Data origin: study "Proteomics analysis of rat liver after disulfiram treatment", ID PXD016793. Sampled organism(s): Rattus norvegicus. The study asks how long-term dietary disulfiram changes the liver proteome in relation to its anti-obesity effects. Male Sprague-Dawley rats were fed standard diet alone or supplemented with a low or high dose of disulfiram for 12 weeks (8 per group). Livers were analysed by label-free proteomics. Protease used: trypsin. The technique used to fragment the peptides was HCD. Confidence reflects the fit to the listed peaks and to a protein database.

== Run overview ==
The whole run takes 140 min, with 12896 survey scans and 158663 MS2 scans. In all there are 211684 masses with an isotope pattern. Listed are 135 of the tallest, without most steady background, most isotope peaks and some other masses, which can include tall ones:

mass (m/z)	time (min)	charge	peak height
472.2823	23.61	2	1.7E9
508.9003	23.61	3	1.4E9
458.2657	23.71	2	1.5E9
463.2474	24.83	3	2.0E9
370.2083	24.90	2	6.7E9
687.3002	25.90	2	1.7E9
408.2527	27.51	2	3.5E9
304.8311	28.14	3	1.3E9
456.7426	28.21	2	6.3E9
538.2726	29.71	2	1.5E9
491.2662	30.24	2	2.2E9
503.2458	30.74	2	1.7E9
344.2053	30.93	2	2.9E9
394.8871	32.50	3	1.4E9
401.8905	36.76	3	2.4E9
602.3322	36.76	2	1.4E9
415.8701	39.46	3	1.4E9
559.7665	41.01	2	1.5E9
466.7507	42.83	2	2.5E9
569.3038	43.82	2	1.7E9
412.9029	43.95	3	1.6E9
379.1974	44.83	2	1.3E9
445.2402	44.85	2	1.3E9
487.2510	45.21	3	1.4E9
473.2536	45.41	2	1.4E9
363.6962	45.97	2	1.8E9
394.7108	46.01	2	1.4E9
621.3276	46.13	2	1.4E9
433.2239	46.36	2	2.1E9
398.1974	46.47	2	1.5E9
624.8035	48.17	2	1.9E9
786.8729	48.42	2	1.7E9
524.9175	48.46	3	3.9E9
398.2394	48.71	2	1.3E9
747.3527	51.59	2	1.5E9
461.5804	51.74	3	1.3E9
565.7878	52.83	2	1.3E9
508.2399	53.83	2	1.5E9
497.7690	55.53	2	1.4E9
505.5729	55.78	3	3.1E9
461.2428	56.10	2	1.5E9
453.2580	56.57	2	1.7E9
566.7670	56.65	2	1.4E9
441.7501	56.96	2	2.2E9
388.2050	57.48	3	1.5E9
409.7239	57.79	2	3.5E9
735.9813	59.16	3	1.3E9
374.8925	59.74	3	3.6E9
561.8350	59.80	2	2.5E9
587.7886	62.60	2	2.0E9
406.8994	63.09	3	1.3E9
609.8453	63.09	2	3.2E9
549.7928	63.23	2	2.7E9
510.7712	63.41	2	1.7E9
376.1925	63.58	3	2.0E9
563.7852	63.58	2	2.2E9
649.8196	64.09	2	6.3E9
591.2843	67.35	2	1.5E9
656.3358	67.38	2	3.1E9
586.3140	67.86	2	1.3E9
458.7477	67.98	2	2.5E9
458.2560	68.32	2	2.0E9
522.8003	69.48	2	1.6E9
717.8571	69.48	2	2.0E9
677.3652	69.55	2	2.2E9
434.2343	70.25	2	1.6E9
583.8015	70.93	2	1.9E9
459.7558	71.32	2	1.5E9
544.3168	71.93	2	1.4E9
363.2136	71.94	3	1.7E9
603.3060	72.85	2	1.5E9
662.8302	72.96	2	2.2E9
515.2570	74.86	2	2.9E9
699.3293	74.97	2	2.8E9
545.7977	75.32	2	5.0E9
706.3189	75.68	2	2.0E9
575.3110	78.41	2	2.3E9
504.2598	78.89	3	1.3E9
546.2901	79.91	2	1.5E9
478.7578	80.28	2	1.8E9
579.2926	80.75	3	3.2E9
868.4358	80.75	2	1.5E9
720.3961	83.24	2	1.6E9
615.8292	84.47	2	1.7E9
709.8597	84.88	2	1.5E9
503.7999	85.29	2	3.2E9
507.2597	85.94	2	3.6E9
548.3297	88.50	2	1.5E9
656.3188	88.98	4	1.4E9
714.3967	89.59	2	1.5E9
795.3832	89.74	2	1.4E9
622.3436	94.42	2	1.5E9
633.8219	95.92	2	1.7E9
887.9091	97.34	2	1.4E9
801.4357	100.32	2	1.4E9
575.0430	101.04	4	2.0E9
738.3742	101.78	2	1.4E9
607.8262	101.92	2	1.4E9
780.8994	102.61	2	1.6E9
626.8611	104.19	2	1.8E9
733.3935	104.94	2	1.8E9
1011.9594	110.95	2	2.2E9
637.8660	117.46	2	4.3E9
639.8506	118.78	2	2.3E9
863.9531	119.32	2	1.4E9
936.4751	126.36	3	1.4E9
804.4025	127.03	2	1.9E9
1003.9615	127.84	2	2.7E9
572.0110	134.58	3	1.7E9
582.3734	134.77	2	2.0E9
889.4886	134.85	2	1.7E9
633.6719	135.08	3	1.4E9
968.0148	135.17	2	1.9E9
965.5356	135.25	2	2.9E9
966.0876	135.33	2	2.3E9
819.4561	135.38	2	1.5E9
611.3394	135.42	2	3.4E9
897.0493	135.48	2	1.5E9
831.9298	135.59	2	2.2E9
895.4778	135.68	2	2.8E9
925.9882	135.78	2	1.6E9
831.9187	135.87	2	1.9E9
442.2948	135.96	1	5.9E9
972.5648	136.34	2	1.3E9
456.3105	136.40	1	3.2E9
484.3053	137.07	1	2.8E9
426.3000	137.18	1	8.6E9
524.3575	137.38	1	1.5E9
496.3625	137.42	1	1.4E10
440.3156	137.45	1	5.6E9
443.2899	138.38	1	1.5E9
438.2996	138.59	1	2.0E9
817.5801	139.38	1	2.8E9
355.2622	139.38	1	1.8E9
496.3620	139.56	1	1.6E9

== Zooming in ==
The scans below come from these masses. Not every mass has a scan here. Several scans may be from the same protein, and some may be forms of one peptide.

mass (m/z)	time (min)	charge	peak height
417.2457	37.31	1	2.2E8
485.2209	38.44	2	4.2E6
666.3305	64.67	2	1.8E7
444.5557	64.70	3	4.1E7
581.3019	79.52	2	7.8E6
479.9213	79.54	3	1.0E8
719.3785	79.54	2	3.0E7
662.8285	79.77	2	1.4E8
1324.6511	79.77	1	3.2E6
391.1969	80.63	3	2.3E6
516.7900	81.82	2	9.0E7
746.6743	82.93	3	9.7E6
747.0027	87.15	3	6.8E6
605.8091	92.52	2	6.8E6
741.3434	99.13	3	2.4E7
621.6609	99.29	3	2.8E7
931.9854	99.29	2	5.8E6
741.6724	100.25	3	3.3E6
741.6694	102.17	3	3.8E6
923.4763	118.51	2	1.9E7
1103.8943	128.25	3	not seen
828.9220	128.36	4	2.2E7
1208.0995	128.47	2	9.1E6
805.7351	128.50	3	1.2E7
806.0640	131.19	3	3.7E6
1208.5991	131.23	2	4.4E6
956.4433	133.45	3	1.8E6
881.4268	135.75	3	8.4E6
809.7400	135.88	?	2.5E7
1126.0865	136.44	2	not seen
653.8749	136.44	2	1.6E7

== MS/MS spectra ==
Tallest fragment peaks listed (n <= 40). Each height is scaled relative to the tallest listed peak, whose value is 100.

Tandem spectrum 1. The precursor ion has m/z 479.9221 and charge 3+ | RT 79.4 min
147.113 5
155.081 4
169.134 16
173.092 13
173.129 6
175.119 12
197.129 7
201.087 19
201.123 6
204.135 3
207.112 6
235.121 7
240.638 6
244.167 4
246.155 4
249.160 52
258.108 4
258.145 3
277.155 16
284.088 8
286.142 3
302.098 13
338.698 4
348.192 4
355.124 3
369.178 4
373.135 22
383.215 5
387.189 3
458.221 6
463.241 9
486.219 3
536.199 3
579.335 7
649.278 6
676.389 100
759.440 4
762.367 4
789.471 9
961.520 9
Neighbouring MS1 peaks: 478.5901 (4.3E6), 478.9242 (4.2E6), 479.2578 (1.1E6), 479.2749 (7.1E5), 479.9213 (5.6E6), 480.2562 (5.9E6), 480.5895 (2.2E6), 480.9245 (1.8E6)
Identified fragments:
ion	m/z
y1 +R	175.119
y2 +A	246.155
y3 +H	383.215
y4 2+ +P	240.638
y5 +V	579.335
y6 +P	676.389
y6 2+	338.698
y7 +I	789.471
y9 +GD	961.520
b2 +LY	277.155
b3 +A	348.192
b6 +EGD	649.278
b7 +I	762.367
y4-NH3	463.241
a2	249.160
int PV-CO	169.134
int AE-CO	173.092
int PV	197.129
int AE	201.087
int PH	235.121
int AEG	258.108
int EGD-H2O	284.088
int GDI	286.142
int EGD	302.098
int AEGD	373.135
ID: LYAEGDIPVPHAR
Probability: 0.99

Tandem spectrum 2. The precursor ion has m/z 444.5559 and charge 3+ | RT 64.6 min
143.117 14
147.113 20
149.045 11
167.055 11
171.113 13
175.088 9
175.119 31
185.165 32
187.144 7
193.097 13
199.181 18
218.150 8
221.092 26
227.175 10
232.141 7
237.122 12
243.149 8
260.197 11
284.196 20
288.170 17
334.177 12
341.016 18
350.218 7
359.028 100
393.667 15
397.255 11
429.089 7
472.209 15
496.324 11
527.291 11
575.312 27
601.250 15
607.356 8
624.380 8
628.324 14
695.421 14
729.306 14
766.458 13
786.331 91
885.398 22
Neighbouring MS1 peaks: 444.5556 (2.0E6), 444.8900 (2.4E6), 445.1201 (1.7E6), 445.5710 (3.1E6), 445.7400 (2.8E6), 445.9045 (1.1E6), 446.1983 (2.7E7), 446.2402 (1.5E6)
Identified fragments:
ion	m/z
y1 +R	175.119
y3 +C(+57.02)H	472.209
y4 +E	601.250
y6 +GA	729.306
y7 +G	786.331
y7 2+	393.667
y8 +V	885.398
b2 +YG	221.092
b3 +L	334.177
a2	193.097
int GLL	284.196
ID: YGLLVGGAEC(+57.02)HR
Probability: 0.99

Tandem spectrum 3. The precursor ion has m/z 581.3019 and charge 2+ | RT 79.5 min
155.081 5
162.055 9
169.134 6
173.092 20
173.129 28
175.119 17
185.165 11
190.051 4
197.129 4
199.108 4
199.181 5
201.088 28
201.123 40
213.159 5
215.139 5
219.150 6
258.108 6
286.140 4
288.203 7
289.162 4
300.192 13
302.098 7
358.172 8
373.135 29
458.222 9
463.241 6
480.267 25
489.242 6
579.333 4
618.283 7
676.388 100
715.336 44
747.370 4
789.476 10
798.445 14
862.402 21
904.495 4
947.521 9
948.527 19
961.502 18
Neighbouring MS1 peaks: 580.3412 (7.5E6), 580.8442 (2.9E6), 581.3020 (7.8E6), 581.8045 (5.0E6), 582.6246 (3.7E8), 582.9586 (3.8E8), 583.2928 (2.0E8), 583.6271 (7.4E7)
Compared with scan 1, the neutral mass is about 276.16 Da lighter. Recurring here: scan 1's y1, y5, y6 and y7.
Identified fragments:
ion	m/z
y1 +R	175.119
y4 +PHA	480.267
y5 +V	579.333
y6 +P	676.388
y7 +I	789.476
y8 +D	904.495
b2 +AE	201.088
b3 +G	258.108
b4 +D	373.135
y4-NH3	463.241
a2	173.092
int PV-CO	169.134
int PV	197.129
int GDI	286.140
int EGD	302.098
ID: AEGDIPVPHAR
Probability: 0.98
Likely also present: SLVFPEAENR (2+), giving b2 201.123, y2 289.162, b3 300.192, y4 489.242, y5 618.283, y6 715.336, y7 862.402

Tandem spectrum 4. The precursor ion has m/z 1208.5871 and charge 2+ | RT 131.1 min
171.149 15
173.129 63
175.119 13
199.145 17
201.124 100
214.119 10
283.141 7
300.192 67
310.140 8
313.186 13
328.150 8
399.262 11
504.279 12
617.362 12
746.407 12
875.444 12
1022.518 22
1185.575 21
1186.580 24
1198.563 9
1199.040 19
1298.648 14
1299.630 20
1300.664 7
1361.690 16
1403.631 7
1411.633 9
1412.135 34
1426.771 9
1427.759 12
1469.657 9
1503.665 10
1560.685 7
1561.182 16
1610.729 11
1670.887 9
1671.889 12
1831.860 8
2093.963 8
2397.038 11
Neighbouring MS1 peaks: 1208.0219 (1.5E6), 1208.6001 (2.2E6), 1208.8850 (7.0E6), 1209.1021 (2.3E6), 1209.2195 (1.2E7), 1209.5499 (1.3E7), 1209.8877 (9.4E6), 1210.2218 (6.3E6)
Identified fragments:
ion	m/z
y1 +R	175.119
y13	1361.690
y16 +PLV	1670.887
y16 13C	1671.889
ID: GANSSSQNPLVYLDVGADGQ(+0.98)PLGR
Probability: 0.30
Could also be: EAINTSKDQESKYQASHPNLR, probability 0.20

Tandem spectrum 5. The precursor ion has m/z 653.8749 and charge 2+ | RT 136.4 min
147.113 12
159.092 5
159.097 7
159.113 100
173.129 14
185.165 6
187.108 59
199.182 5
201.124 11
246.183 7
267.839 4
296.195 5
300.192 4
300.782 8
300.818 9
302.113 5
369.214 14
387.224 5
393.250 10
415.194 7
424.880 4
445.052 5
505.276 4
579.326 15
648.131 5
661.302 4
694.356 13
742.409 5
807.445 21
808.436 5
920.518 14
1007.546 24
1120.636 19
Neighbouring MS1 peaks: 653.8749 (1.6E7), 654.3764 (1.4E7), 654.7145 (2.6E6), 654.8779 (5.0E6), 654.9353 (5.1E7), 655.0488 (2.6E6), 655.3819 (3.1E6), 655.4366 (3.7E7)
Identified fragments:
ion	m/z
y1 +K	147.113
y2 +V	246.183
y3 +F	393.250
y4 +W	579.326
y5 +D	694.356
y6 +L	807.445
y7 +I	920.518
y8 +S	1007.546
y9 +L	1120.636
b2 +SV	187.108
b3 +L	300.192
b4 +S	387.224
b4-H2O	369.214
a2	159.113
int LS-CO	173.129
int LS	201.124
int DW	302.113
int LDW	415.194
imm. W	159.092
ID: SVLSILDWFVK
Probability: 0.99

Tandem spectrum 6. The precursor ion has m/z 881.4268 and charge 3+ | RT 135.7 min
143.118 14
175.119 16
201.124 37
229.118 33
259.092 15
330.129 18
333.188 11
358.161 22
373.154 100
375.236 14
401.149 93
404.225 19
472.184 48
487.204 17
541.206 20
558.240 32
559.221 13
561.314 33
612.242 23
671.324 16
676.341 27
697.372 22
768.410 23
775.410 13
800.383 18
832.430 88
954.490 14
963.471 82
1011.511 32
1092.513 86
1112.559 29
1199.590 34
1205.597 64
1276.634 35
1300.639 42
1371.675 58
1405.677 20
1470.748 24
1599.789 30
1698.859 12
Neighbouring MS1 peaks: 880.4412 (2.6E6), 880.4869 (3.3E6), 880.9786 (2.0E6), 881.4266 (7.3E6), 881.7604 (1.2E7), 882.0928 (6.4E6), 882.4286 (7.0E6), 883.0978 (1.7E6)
Identified fragments:
ion	m/z
y1 +R	175.119
y3 +GT	333.188
y4 +A	404.225
y7 +GHV	697.372
y8 +A	768.410
y9 +W	954.490
y10 +G	1011.511
y11 +T	1112.559
y12 +S	1199.590
y13 +T	1300.639
y14 +A	1371.675
y15 +V	1470.748
y16 +E	1599.789
y17 +V	1698.859
b4	401.149
b5 +A	472.184
b6 +S	559.221
b6-H2O	541.206
b7-H2O	612.242
a4	373.154
int VE-CO	201.124
int VE	229.118
ID: C(+39.99)SGIASAAATAVEVATSTGWAGHVAGTR
Probability: 0.70

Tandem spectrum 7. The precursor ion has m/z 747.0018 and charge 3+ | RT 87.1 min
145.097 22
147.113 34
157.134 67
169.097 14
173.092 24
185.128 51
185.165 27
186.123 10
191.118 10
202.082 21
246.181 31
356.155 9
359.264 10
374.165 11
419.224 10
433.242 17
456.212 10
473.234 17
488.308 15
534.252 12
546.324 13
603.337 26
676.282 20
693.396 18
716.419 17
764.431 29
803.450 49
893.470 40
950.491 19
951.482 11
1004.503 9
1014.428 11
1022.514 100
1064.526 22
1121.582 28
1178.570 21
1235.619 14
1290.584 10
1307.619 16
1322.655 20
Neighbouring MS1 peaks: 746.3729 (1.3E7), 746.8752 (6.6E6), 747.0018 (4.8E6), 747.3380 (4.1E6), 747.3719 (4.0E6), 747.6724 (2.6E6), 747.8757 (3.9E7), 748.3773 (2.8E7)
Identified fragments:
ion	m/z
y1 +K	147.113
y5	419.224
y6 +N(+0.98)	534.252
y19 3+	676.282
y2-H2O	186.123
y4-NH3 2+	173.092
a2	185.165
ID: VIPAFM(+15.99)C(+57.02)QAGDFTNHN(+0.98)GTGGK
Probability: 0.55

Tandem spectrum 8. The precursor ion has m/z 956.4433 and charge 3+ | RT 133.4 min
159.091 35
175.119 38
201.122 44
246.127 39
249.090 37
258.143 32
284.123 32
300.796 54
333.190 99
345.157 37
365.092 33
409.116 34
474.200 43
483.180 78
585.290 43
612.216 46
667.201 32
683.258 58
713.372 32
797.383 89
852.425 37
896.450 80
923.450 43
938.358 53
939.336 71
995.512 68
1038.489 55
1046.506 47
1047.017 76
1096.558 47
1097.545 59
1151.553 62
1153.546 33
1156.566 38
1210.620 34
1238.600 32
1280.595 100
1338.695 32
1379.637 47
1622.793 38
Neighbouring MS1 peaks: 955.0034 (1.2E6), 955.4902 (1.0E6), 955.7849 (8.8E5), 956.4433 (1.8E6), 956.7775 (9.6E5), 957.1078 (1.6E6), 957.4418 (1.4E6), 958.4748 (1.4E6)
Identified fragments:
ion	m/z
y2 +WK	333.190
y7	852.425
y8 +A	923.450
y9 +D	1038.489
y10 +L	1151.553
y11 +E	1280.595
y14 +DKV	1622.793
y19 2+	1046.506
y21 2+ +GY	1156.566
b2 +M(+15.99)T	249.090
b3 +C(+57.02)	409.116
int C(+57.02)M(+15.99)G	365.092
imm. W	159.091
y19 2+ 13C	1047.017
ID: M(+15.99)TC(+57.02)M(+15.99)GYPGTTLDKVELDAATFAEWK
Probability: 0.90

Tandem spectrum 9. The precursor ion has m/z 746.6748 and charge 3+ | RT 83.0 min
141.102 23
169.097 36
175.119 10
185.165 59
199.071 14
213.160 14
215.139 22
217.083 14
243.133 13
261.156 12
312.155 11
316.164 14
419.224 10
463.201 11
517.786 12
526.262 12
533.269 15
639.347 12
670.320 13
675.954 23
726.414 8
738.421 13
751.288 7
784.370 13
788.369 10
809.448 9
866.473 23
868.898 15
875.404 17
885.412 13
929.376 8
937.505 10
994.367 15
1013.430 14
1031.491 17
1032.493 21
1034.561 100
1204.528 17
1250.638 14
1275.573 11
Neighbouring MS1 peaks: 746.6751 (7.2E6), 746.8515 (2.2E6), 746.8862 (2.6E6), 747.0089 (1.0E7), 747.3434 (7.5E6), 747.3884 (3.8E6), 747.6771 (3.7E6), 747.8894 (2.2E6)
Identified fragments:
ion	m/z
y3 +GGK	261.156
y5 +GT	419.224
y6 +N	533.269
y7 +H	670.320
y8 +N	784.370
y9 +T	885.412
y10 +F	1032.493
y12 +GD	1204.528
y13 +A	1275.573
y17 2+	929.376
y19 2+ +PA	1013.430
y19 3+	675.954
b2 +VI	213.160
a2	185.165
int PAF	316.164
int PAFM(+15.99)	463.201
int PAFM(+15.99)C(+57.02)Q	751.288
ID: VIPAFM(+15.99)C(+57.02)QAGDFTNHNGTGGK
Probability: 0.99
Likely also present: ELSEPAGAVIYTSR (2+), giving y1 175.119, b2 243.133, y4 526.262, y5 639.347, y7 809.448, y8 866.473, y9 937.505, y10 1034.561, y12 1250.638

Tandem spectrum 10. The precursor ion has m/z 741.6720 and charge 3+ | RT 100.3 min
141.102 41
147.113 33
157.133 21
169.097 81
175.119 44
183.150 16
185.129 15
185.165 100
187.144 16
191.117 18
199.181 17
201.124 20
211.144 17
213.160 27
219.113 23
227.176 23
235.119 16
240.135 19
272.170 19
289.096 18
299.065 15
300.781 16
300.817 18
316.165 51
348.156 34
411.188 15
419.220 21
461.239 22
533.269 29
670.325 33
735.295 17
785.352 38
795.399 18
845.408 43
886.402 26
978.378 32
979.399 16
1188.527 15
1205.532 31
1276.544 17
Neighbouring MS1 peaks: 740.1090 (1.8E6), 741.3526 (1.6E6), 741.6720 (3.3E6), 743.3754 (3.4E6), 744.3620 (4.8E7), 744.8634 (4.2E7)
Against scan 9, the neutral mass is about 15.01 Da lighter. Recurring here: that scan's b2, y5, y6 and y7.
Identified fragments:
ion	m/z
y1 +K	147.113
y5	419.220
y6 +N	533.269
y7 +H	670.325
y8 +N(+0.98)	785.352
y9 +T	886.402
y12 +GDF	1205.532
y13 +A	1276.544
b2 +VI	213.160
a2	185.165
int PAF	316.165
int PAFMC(+57.02)Q	735.295
ID: VIPAFMC(+57.02)QAGDFTN(+0.98)HNGTGGK
Probability: 0.90

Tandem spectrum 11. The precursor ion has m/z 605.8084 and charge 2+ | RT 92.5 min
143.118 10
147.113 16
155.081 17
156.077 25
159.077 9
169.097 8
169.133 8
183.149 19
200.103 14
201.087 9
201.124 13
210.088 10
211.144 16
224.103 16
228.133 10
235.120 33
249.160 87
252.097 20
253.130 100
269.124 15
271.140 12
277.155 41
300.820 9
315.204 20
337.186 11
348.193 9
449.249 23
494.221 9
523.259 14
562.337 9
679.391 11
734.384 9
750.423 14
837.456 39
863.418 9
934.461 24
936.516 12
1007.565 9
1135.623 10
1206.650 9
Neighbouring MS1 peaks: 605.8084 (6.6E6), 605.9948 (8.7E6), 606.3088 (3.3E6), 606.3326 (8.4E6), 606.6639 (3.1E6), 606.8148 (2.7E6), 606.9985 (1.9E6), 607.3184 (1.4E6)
Relative to scan 1, this peptide measures about 227.14 Da lighter. Recurring here: scan 1's b2 and b3. Moved by the same mass: that scan's y3 to 156.077 (y1 here), y6 to 449.249 (y4 here), y7 to 562.337 (y5 here), y9 to 734.384 (y7 here).
Identified fragments:
ion	m/z
y1 +H	156.077
y2 +P	253.130
y4 +PV	449.249
y5 +I	562.337
y7 +GD	734.384
y8 +E	863.418
y9 +A	934.461
b2 +LY	277.155
b3 +A	348.193
y2-H2O	235.120
a2	249.160
int IP-CO	183.149
int AE	201.087
int IP	211.144
ID: LYAEGDIPVPH
Probability: 0.99

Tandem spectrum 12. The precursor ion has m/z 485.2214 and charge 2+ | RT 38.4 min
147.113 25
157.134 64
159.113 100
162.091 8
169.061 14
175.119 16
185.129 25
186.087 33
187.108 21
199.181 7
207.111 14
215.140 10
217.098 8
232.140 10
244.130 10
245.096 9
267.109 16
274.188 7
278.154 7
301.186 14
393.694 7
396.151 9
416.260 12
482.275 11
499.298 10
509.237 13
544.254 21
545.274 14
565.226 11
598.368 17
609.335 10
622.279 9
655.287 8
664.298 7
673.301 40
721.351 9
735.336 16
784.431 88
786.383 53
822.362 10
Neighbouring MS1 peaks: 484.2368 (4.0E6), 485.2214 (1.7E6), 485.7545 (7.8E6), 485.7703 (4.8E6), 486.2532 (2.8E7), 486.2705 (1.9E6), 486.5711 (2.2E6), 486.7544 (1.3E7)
Identified fragments:
ion	m/z
y1 +K	147.113
y4 +C(+57.02)EE	565.226
y5 +V	664.298
y6 +A	735.336
y7 +S	822.362
b2-H2O	217.098
a2	207.111
ID: FSAVC(+57.02)EEK
Probability: 0.90

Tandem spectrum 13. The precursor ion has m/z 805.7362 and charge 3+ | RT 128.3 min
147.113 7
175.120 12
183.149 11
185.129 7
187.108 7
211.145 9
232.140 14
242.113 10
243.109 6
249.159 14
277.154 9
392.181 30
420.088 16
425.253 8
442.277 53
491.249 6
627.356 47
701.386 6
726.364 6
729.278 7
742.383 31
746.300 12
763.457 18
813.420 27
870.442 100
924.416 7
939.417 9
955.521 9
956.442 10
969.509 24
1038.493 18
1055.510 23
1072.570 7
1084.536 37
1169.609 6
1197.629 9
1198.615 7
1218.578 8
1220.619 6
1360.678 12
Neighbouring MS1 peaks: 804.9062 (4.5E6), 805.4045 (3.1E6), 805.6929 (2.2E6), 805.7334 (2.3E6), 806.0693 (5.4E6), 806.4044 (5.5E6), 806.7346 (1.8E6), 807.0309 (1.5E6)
Identified fragments:
ion	m/z
y1 +R	175.120
y2 +G	232.140
y4 +PL	442.277
y6 +GQ	627.356
y7 +D	742.383
y8 +A	813.420
y9 +G	870.442
y10 +V	969.509
y11 +D	1084.536
y12 +L	1197.629
y13 +Y	1360.678
b3 +GAN	243.109
b8	746.300
b10 +PL	956.442
b11 +V	1055.510
b12 +Y	1218.578
y4-NH3	425.253
b8-NH3	729.278
b10-NH3	939.417
int PL-CO	183.149
int PL	211.145
int YL-CO	249.159
int YL	277.154
int YLD	392.181
int VYLD	491.249
int PLVYLD	701.386
ID: GANSSSQNPLVYLDVGADGQPLGR
Probability: 0.99

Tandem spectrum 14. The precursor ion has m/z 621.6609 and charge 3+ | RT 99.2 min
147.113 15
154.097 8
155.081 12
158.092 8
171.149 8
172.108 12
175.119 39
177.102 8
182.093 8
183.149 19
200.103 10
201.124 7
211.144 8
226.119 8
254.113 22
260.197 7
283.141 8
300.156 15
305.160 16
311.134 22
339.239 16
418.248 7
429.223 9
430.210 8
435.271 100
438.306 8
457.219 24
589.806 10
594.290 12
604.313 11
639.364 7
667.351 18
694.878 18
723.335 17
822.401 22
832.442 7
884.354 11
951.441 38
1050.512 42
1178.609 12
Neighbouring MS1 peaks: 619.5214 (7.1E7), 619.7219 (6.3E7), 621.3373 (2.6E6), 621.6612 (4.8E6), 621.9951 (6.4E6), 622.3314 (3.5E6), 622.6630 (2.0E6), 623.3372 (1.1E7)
Identified fragments:
ion	m/z
y1 +K	147.113
y2 +L	260.197
y5 +C(+57.02)SS	594.290
y6 +E	723.335
y7 +V	822.401
y8 +E	951.441
y9 +V	1050.512
y10 +K	1178.609
y10 2+	589.806
y12 2+ +PL	694.878
y15 2+ +AGF	832.442
b2 +QA	200.103
b2-H2O	182.093
b3-NH3	254.113
b4-NH3	311.134
b5-H2O	457.219
b7-H2O	667.351
a2	172.108
int PL-CO	183.149
int SL	201.124
int PL	211.144
int PLK	339.239
int PLKV	438.306
ID: QAAGFPLKVEVEC(+57.02)SSLK
Probability: 0.99

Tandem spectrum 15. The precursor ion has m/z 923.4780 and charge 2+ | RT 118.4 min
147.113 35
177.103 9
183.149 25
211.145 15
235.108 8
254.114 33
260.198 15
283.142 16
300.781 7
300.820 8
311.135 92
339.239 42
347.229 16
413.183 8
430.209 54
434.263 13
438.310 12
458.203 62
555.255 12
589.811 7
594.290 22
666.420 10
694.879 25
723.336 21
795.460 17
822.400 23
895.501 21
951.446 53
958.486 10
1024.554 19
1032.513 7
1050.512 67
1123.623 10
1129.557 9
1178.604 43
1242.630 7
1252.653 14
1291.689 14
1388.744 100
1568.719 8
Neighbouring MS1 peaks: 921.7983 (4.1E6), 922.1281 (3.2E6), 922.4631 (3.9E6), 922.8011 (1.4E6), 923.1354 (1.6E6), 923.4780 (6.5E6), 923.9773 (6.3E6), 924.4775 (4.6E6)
Against scan 14, the neutral mass is about 17.02 Da lighter. Shared peaks include that scan's y5, y6, y7, y8, y9, y10, y10 2+ and y12 2+.
Identified fragments:
ion	m/z
y1 +K	147.113
y2 +L	260.198
y3 +S	347.229
y4 +S	434.263
y5 +C(+57.02)	594.290
y6 +E	723.336
y7 +V	822.400
y8 +E	951.446
y9 +V	1050.512
y10 +K	1178.604
y10 2+	589.811
y11 +L	1291.689
y12 +P	1388.744
y12 2+	694.879
b3 +(-17.03)-QAA	254.114
b4 +G	311.135
b5 +F	458.203
b6 +P	555.255
b9 +LKV	895.501
b10 +E	1024.554
b11 +V	1123.623
b12 +E	1252.653
y9-H2O	1032.513
b15-H2O	1568.719
a4	283.142
a5	430.209
int PL-CO	183.149
int PL	211.145
int PLK	339.239
int PLKV	438.310
int PLKVEV	666.420
ID: (-17.03)-QAAGFPLKVEVEC(+57.02)SSLK
Probability: 0.99

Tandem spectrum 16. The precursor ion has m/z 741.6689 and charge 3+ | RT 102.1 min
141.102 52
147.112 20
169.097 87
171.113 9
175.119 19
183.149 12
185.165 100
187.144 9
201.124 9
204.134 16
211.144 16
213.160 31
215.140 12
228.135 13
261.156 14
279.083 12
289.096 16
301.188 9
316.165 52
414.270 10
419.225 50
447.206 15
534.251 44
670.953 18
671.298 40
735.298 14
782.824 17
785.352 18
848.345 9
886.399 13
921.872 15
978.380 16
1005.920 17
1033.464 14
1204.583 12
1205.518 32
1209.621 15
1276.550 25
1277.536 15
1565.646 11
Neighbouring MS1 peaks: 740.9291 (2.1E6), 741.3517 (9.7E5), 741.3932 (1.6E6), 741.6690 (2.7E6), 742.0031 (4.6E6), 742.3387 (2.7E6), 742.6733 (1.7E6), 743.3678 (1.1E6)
Same precursor as scan 10, but 2 min later. A modification may sit on another residue here, which would move the fragments between the two sites. Shared peaks include that scan's b2, y1, y5, y8, y9, y12 and y13.
Identified fragments:
ion	m/z
y1 +K	147.112
y2 +G	204.134
y3 +G	261.156
y5 +GT	419.225
y6 +N(+0.98)	534.251
y8 +NH	785.352
y9 +T	886.399
y10 +F	1033.464
y12 +GD	1205.518
y13 +A	1276.550
y15 2+ +C(+57.02)Q	782.824
y16 2+ +M	848.345
y17 2+ +F	921.872
y19 2+ +PA	1005.920
y19 3+	670.953
b2 +VI	213.160
a2	185.165
int PA-CO	141.102
int PA	169.097
int IP-CO	183.149
int IP	211.144
int C(+57.02)Q	289.096
int PAF	316.165
int PAFM	447.206
int PAFMC(+57.02)Q	735.298
ID: VIPAFMC(+57.02)QAGDFTNHN(+0.98)GTGGK
Probability: 0.98

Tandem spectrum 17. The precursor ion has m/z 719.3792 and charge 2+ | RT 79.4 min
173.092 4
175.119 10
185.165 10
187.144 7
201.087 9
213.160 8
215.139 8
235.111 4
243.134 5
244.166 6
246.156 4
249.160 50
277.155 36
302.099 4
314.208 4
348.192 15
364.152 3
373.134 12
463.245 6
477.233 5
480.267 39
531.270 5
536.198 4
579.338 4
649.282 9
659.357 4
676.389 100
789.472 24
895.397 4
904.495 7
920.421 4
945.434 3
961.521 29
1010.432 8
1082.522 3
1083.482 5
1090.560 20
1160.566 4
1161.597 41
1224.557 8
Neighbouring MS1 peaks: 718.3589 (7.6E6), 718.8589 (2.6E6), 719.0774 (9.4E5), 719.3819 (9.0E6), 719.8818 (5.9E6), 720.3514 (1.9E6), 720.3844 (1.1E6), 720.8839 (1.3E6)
The same neutral mass as scan 1, at another charge and at about the same time. Shared peaks include scan 1's b3, b6, y1, y2, y5, y6, y7 and y9.
Identified fragments:
ion	m/z
y1 +R	175.119
y2 +A	246.156
y4 +PH	480.267
y5 +V	579.338
y6 +P	676.389
y7 +I	789.472
y8 +D	904.495
y9 +G	961.521
y10 +E	1090.560
y11 +A	1161.597
b2 +LY	277.155
b3 +A	348.192
b4 +E	477.233
b6 +GD	649.282
y4-NH3	463.245
y6-NH3	659.357
a2	249.160
int AE-CO	173.092
int AE	201.087
int EGD	302.099
int YAE	364.152
int AEGD	373.134
ID: LYAEGDIPVPHAR
Probability: 0.99

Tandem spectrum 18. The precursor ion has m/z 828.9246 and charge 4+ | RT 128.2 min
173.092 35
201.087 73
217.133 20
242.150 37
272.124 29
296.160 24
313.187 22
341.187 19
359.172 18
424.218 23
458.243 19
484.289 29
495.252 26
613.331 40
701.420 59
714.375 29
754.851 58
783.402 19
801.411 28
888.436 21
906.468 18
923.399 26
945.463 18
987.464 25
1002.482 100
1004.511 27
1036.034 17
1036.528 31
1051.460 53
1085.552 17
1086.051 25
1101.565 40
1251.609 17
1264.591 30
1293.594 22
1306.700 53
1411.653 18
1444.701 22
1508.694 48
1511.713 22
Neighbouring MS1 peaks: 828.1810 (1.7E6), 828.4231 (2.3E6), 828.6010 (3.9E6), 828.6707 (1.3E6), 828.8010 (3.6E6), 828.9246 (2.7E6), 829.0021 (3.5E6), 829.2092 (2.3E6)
Identified fragments:
ion	m/z
y7	701.420
y12	1306.700
y18 2+	1036.034
y19 2+ +V	1085.552
b2 +EA	201.087
b19 2+	1002.482
b3-H2O	296.160
b4-H2O	424.218
b5-H2O	495.252
a2	173.092
int AAE	272.124
int ALQ	313.187
y18 2+ 13C	1036.528
y19 2+ 13C	1086.051
ID: EALQAAEAGADLVM(+15.99)LDNFKPEELHPTAATLK with an M+3 precursor
Probability: 0.40
Could also be: EALQAAEAGADLVM(+15.99)LDN(+0.98)FKPEELHPTAATLK with an M+2 precursor, probability 0.15

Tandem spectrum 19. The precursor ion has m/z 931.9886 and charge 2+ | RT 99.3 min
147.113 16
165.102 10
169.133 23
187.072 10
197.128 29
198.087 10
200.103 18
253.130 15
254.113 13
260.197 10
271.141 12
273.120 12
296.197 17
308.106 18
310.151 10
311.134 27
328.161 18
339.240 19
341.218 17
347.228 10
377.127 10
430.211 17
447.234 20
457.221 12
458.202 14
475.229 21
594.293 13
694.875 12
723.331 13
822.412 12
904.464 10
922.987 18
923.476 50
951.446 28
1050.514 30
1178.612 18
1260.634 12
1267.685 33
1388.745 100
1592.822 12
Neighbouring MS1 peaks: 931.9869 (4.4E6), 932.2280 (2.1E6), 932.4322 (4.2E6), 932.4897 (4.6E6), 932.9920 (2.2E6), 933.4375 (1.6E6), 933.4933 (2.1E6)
The same neutral mass as scan 14, at another charge and at about the same time. Shared peaks include that scan's y1, y2, y5, y6, y8, y9, y10 and y12 2+.
Identified fragments:
ion	m/z
y1 +K	147.113
y2 +L	260.197
y3 +S	347.228
y5 +C(+57.02)S	594.293
y6 +E	723.331
y8 +EV	951.446
y9 +V	1050.514
y10 +K	1178.612
y12 +PL	1388.745
y12 2+	694.875
y14 +GF	1592.822
b2 +QA	200.103
b3 +A	271.141
b4 +G	328.161
b5 +F	475.229
b3-H2O	253.130
b3-NH3	254.113
b4-H2O	310.151
b4-NH3	311.134
b5-H2O	457.221
b5-NH3	458.202
a5	447.234
precursor-H2O 2+	922.987
precursor-NH3 2+	923.476
int PLK	339.240
ID: QAAGFPLKVEVEC(+57.02)SSLK
Probability: 0.99

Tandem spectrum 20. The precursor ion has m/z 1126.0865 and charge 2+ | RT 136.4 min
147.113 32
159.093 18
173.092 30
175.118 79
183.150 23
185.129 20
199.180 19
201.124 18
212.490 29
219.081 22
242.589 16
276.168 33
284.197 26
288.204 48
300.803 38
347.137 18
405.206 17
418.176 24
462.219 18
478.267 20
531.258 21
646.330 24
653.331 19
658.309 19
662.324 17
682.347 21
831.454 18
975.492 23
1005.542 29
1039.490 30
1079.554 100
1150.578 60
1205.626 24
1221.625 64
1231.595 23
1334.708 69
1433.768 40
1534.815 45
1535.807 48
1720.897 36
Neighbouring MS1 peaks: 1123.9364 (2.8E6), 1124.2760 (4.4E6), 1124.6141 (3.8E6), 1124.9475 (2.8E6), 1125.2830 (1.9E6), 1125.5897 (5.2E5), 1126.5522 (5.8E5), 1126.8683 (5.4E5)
Identified fragments:
ion	m/z
y1 +R	175.118
y2 +L	288.204
y9	1079.554
y10 +A	1150.578
y11 +A	1221.625
y12 +L	1334.708
y13 +V	1433.768
y14 +T	1534.815
y15 +W	1720.897
b3 +AQM(+15.99)	347.137
b4 +A	418.176
b5 +L	531.258
int AL	185.129
int TV	201.124
int M(+15.99)A	219.081
int VLA	284.197
imm. W	159.093
y14 13C	1535.807
ID: AQM(+15.99)ALWTVLAAPLFMSTDLR
Probability: 0.99

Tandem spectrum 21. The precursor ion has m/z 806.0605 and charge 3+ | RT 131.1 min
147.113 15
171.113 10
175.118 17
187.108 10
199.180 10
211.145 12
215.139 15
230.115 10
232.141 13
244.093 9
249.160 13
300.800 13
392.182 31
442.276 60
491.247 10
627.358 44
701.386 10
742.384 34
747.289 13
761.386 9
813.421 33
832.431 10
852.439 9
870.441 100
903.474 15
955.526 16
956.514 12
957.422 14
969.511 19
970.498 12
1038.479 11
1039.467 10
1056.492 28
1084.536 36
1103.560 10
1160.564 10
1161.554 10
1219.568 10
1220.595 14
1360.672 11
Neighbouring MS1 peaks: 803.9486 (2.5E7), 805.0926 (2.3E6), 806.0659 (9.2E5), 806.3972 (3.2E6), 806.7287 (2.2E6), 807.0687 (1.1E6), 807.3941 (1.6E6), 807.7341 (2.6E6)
Relative to scan 13, the neutral mass is about 0.97 Da heavier. Recurring here: scan 13's y4, y6, y7, y8, y9, y10, y11 and y13. Shifted by that mass: scan 13's b8 to 747.289, b10 to 957.422, b11 to 1056.492, b12 to 1219.568.
Identified fragments:
ion	m/z
y1 +R	175.118
y2 +G	232.141
y4 +PL	442.276
y6 +GQ	627.358
y7 +D	742.384
y8 +A	813.421
y9 +G	870.441
y10 +V	969.511
y11 +D	1084.536
y13 +YL	1360.672
b3 +GAN(+0.98)	244.093
b8	747.289
b10 +PL	957.422
b11 +V	1056.492
b12 +Y	1219.568
y9-H2O	852.439
b11-H2O	1038.479
b11-NH3	1039.467
int LG	171.113
int PL	211.145
int YLD	392.182
int VYLD	491.247
int PLVYLD	701.386
ID: GAN(+0.98)SSSQNPLVYLDVGADGQPLGR
Probability: 0.85
Could also be: GANSSSQN(+0.98)PLVYLDVGADGQPLGR, probability 0.05

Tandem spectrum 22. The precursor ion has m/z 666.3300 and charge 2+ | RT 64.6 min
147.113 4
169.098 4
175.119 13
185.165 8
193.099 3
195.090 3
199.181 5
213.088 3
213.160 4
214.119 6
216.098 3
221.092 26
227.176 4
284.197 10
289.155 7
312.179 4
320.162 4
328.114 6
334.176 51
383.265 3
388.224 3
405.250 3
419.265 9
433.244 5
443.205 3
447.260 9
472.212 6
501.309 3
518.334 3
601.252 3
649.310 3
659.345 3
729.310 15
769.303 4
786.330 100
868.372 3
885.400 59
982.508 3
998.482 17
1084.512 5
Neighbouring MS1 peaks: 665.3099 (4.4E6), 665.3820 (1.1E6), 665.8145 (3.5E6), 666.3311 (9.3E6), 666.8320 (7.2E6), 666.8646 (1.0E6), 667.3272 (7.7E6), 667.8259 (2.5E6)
The same neutral mass as scan 2, in a different charge state and at about the same time. Recurring here: that scan's b2, b3, y1, y3, y4, y6, y7 and y8.
Identified fragments:
ion	m/z
y1 +R	175.119
y2 +H	312.179
y3 +C(+57.02)	472.212
y4 +E	601.252
y6 +GA	729.310
y7 +G	786.330
y8 +V	885.400
y8 2+	443.205
y9 +L	998.482
b2 +YG	221.092
b3 +L	334.176
b4 +L	447.260
y7-NH3	769.303
y8-NH3	868.372
a2	193.099
a4	419.265
int LV-CO	185.165
int LL-CO	199.181
int LV	213.160
int VGG	214.119
int LL	227.176
int GLL	284.197
int GLLV	383.265
ID: YGLLVGGAEC(+57.02)HR
Probability: 0.99

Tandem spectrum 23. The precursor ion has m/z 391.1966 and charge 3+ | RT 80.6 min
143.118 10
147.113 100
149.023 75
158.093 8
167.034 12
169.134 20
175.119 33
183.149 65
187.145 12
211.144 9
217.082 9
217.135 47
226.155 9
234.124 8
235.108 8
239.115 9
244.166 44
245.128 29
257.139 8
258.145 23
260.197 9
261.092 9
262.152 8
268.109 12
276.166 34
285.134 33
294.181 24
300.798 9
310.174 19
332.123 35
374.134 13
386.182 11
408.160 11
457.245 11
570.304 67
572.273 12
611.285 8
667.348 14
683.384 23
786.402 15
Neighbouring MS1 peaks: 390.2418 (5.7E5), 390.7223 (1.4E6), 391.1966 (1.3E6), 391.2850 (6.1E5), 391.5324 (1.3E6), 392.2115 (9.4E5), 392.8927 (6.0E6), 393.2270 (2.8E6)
Identified fragments:
ion	m/z
y1 +K	147.113
y2 +Y	310.174
y3 +F	457.245
y4 +D	572.273
y6 +TL	786.402
b3 +TFH	386.182
y5-H2O	667.348
ID: TFHTLDFYK
Probability: 0.99

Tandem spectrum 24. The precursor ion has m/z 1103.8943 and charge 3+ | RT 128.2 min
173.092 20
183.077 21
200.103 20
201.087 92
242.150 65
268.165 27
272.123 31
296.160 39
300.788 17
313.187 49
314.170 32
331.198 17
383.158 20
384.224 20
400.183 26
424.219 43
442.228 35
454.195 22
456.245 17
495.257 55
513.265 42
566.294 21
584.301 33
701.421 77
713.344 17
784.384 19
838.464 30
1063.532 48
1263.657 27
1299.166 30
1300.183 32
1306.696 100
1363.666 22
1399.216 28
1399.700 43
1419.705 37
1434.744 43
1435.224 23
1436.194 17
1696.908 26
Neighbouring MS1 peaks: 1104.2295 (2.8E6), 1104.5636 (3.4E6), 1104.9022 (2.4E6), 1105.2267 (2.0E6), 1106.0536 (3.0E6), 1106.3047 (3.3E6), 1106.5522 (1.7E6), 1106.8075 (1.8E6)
Identified fragments:
ion	m/z
y7	701.421
y8 +H	838.464
y12	1306.696
y23 2+	1263.657
y24 2+ +A	1299.166
y26 2+ +AE	1399.216
b2 +EA	201.087
b3 +L	314.170
b4 +Q	442.228
b5 +A	513.265
b6 +A	584.301
b7 +E	713.344
b8 +A	784.384
b2-H2O	183.077
b3-H2O	296.160
b4-H2O	424.219
b5-H2O	495.257
b6-H2O	566.294
a2	173.092
int QA	200.103
int LQ	242.150
int AAE	272.123
int ALQ	313.187
int ALQA	384.224
int QAAE	400.183
ID: EALQAAEAGADLVM(+15.99)LDNFKPEELHPTAATLK
Probability: 0.90

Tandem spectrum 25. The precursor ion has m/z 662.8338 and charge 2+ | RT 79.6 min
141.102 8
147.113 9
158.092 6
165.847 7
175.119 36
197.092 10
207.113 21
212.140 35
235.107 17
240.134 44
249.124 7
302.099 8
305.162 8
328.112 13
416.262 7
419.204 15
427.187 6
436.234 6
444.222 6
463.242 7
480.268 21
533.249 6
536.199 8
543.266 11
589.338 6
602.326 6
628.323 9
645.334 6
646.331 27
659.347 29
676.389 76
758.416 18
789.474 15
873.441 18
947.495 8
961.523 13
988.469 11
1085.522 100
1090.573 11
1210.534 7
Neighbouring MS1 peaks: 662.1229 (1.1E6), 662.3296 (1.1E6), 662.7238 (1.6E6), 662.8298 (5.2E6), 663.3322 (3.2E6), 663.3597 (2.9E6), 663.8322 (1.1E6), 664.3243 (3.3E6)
Against scan 17, the neutral mass is about 113.09 Da lighter. The peaks in common include that scan's y1, y4, y6, y7, y9 and y10. Moved by the same mass: that scan's b3 to 235.107 (b2 here), b6 to 536.199 (b5 here).
Identified fragments:
ion	m/z
y1 +R	175.119
y4 +PHA	480.268
y6 +PV	676.389
y7 +I	789.474
y9 +GD	961.523
y10 +E	1090.573
b2 +YA	235.107
b5 +EGD	536.199
y1-NH3	158.092
y4-NH3	463.242
a2	207.113
int EGD	302.099
ID: YAEGDIPVPHAR
Probability: 0.99

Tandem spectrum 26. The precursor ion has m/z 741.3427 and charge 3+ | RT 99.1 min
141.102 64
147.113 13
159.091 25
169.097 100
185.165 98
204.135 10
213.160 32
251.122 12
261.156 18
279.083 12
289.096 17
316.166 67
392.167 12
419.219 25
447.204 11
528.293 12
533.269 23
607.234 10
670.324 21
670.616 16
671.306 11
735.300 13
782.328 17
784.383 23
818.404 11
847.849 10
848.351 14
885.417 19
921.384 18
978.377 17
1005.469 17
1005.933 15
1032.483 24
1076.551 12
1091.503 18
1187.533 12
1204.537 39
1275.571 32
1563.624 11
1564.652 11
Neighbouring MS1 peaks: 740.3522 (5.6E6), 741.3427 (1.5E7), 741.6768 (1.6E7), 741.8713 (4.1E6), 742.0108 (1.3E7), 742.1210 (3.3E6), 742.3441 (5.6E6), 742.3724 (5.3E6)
Compared with scan 16, this peptide measures about 0.98 Da lighter. Recurring here: scan 16's b2, y1, y2, y3 and y5. Shifted by that mass: that scan's y6 to 533.269, y9 to 885.417, y10 to 1032.483, y12 to 1204.537, y13 to 1275.571.
Identified fragments:
ion	m/z
y1 +K	147.113
y2 +G	204.135
y3 +G	261.156
y5 +GT	419.219
y6 +N	533.269
y7 +H	670.324
y9 +TN	885.417
y10 +F	1032.483
y12 +GD	1204.537
y13 +A	1275.571
y15 2+ +C(+57.02)Q	782.328
y16 2+ +M	847.849
y17 2+ +F	921.384
b2 +VI	213.160
a2	185.165
int PA-CO	141.102
int PA	169.097
int C(+57.02)Q	289.096
int PAF	316.166
int PAFM	447.204
int PAFMC(+57.02)	607.234
int PAFMC(+57.02)Q	735.300
y16 2+ 13C	848.351
ID: VIPAFMC(+57.02)QAGDFTNHNGTGGK
Probability: 0.99

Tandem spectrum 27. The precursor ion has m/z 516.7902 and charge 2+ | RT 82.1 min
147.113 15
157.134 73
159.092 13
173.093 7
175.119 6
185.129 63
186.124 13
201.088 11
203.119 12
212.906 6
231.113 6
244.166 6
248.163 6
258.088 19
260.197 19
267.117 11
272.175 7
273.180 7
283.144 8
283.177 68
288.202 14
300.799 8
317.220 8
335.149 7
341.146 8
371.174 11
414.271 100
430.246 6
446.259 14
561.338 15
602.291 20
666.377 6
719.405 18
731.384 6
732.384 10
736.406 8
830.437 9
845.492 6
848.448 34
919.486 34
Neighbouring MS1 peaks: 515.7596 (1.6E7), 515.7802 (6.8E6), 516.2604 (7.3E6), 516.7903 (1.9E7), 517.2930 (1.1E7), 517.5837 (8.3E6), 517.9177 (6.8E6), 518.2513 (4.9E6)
Identified fragments: nothing assigned
ID: no confident match

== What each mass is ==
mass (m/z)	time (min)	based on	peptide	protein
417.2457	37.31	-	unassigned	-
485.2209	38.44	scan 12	FSAVC(+57.02)EEK	Washc3
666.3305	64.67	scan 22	YGLLVGGAEC(+57.02)HR	Qprt
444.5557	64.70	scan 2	YGLLVGGAEC(+57.02)HR	Qprt
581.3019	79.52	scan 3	AEGDIPVPHAR	Qprt
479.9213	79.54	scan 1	LYAEGDIPVPHAR	Qprt
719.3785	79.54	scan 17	LYAEGDIPVPHAR	Qprt
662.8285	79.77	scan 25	YAEGDIPVPHAR	Qprt
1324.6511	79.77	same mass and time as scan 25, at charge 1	YAEGDIPVPHAR	Qprt
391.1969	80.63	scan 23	TFHTLDFYK	Mrpl38
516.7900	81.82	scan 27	unassigned	-
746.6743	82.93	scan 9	VIPAFM(+15.99)C(+57.02)QAGDFTNHNGTGGK	Ppif
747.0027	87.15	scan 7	VIPAFM(+15.99)C(+57.02)QAGDFTNHN(+0.98)GTGGK (uncertain)	Ppif, if the peptide is right
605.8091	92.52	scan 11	LYAEGDIPVPH	Qprt
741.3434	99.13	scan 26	VIPAFMC(+57.02)QAGDFTNHNGTGGK	Ppif
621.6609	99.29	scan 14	QAAGFPLKVEVEC(+57.02)SSLK	Qprt
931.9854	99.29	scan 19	QAAGFPLKVEVEC(+57.02)SSLK	Qprt
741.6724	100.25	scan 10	VIPAFMC(+57.02)QAGDFTN(+0.98)HNGTGGK	Ppif
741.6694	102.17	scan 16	VIPAFMC(+57.02)QAGDFTNHN(+0.98)GTGGK	Ppif
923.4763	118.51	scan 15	(-17.03)-QAAGFPLKVEVEC(+57.02)SSLK	Qprt
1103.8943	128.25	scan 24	EALQAAEAGADLVM(+15.99)LDNFKPEELHPTAATLK	Qprt
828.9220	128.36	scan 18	EALQAAEAGADLVM(+15.99)LDNFKPEELHPTAATLK with an M+3 precursor (only a guess)	Qprt, if the peptide is right
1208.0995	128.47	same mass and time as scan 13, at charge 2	GANSSSQNPLVYLDVGADGQPLGR	Ppif
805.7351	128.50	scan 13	GANSSSQNPLVYLDVGADGQPLGR	Ppif
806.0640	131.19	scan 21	GAN(+0.98)SSSQNPLVYLDVGADGQPLGR (site uncertain)	Ppif
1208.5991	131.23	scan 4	GANSSSQNPLVYLDVGADGQ(+0.98)PLGR (only a guess)	Ppif, if the peptide is right
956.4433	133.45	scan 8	M(+15.99)TC(+57.02)M(+15.99)GYPGTTLDKVELDAATFAEWK	Naga
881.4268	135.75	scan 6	C(+39.99)SGIASAAATAVEVATSTGWAGHVAGTR (uncertain)	Qprt, if the peptide is right
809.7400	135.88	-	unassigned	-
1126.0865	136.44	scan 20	AQM(+15.99)ALWTVLAAPLFMSTDLR	Naga
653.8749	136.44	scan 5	SVLSILDWFVK	Naga

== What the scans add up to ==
- Scans 1, 2, 3, 11, 14, 15, 17, 19, 22, 24 and 25: 7 peptides of Nicotinate-nucleotide pyrophosphorylase [carboxylating] (Qprt, Q5I0M2). These scans cover residues 150-161, 190-237 and 285-297 of its 299 residues. Scans 6 and 18 may belong here too.
- Scans 5, 8 and 20: 3 peptides of Alpha-N-acetylgalactosaminidase (Naga, Q66H12). These scans cover residues 125-149, 224-234 and 268-287 of its 415 residues.
- Scans 9, 10, 13, 16, 21 and 26: 2 peptides of Peptidyl-prolyl cis-trans isomerase F, mitochondrial (Ppif, P29117). These scans cover residues 37-60 and 97-117 of its 206 residues. Scans 4 and 7 may belong here too.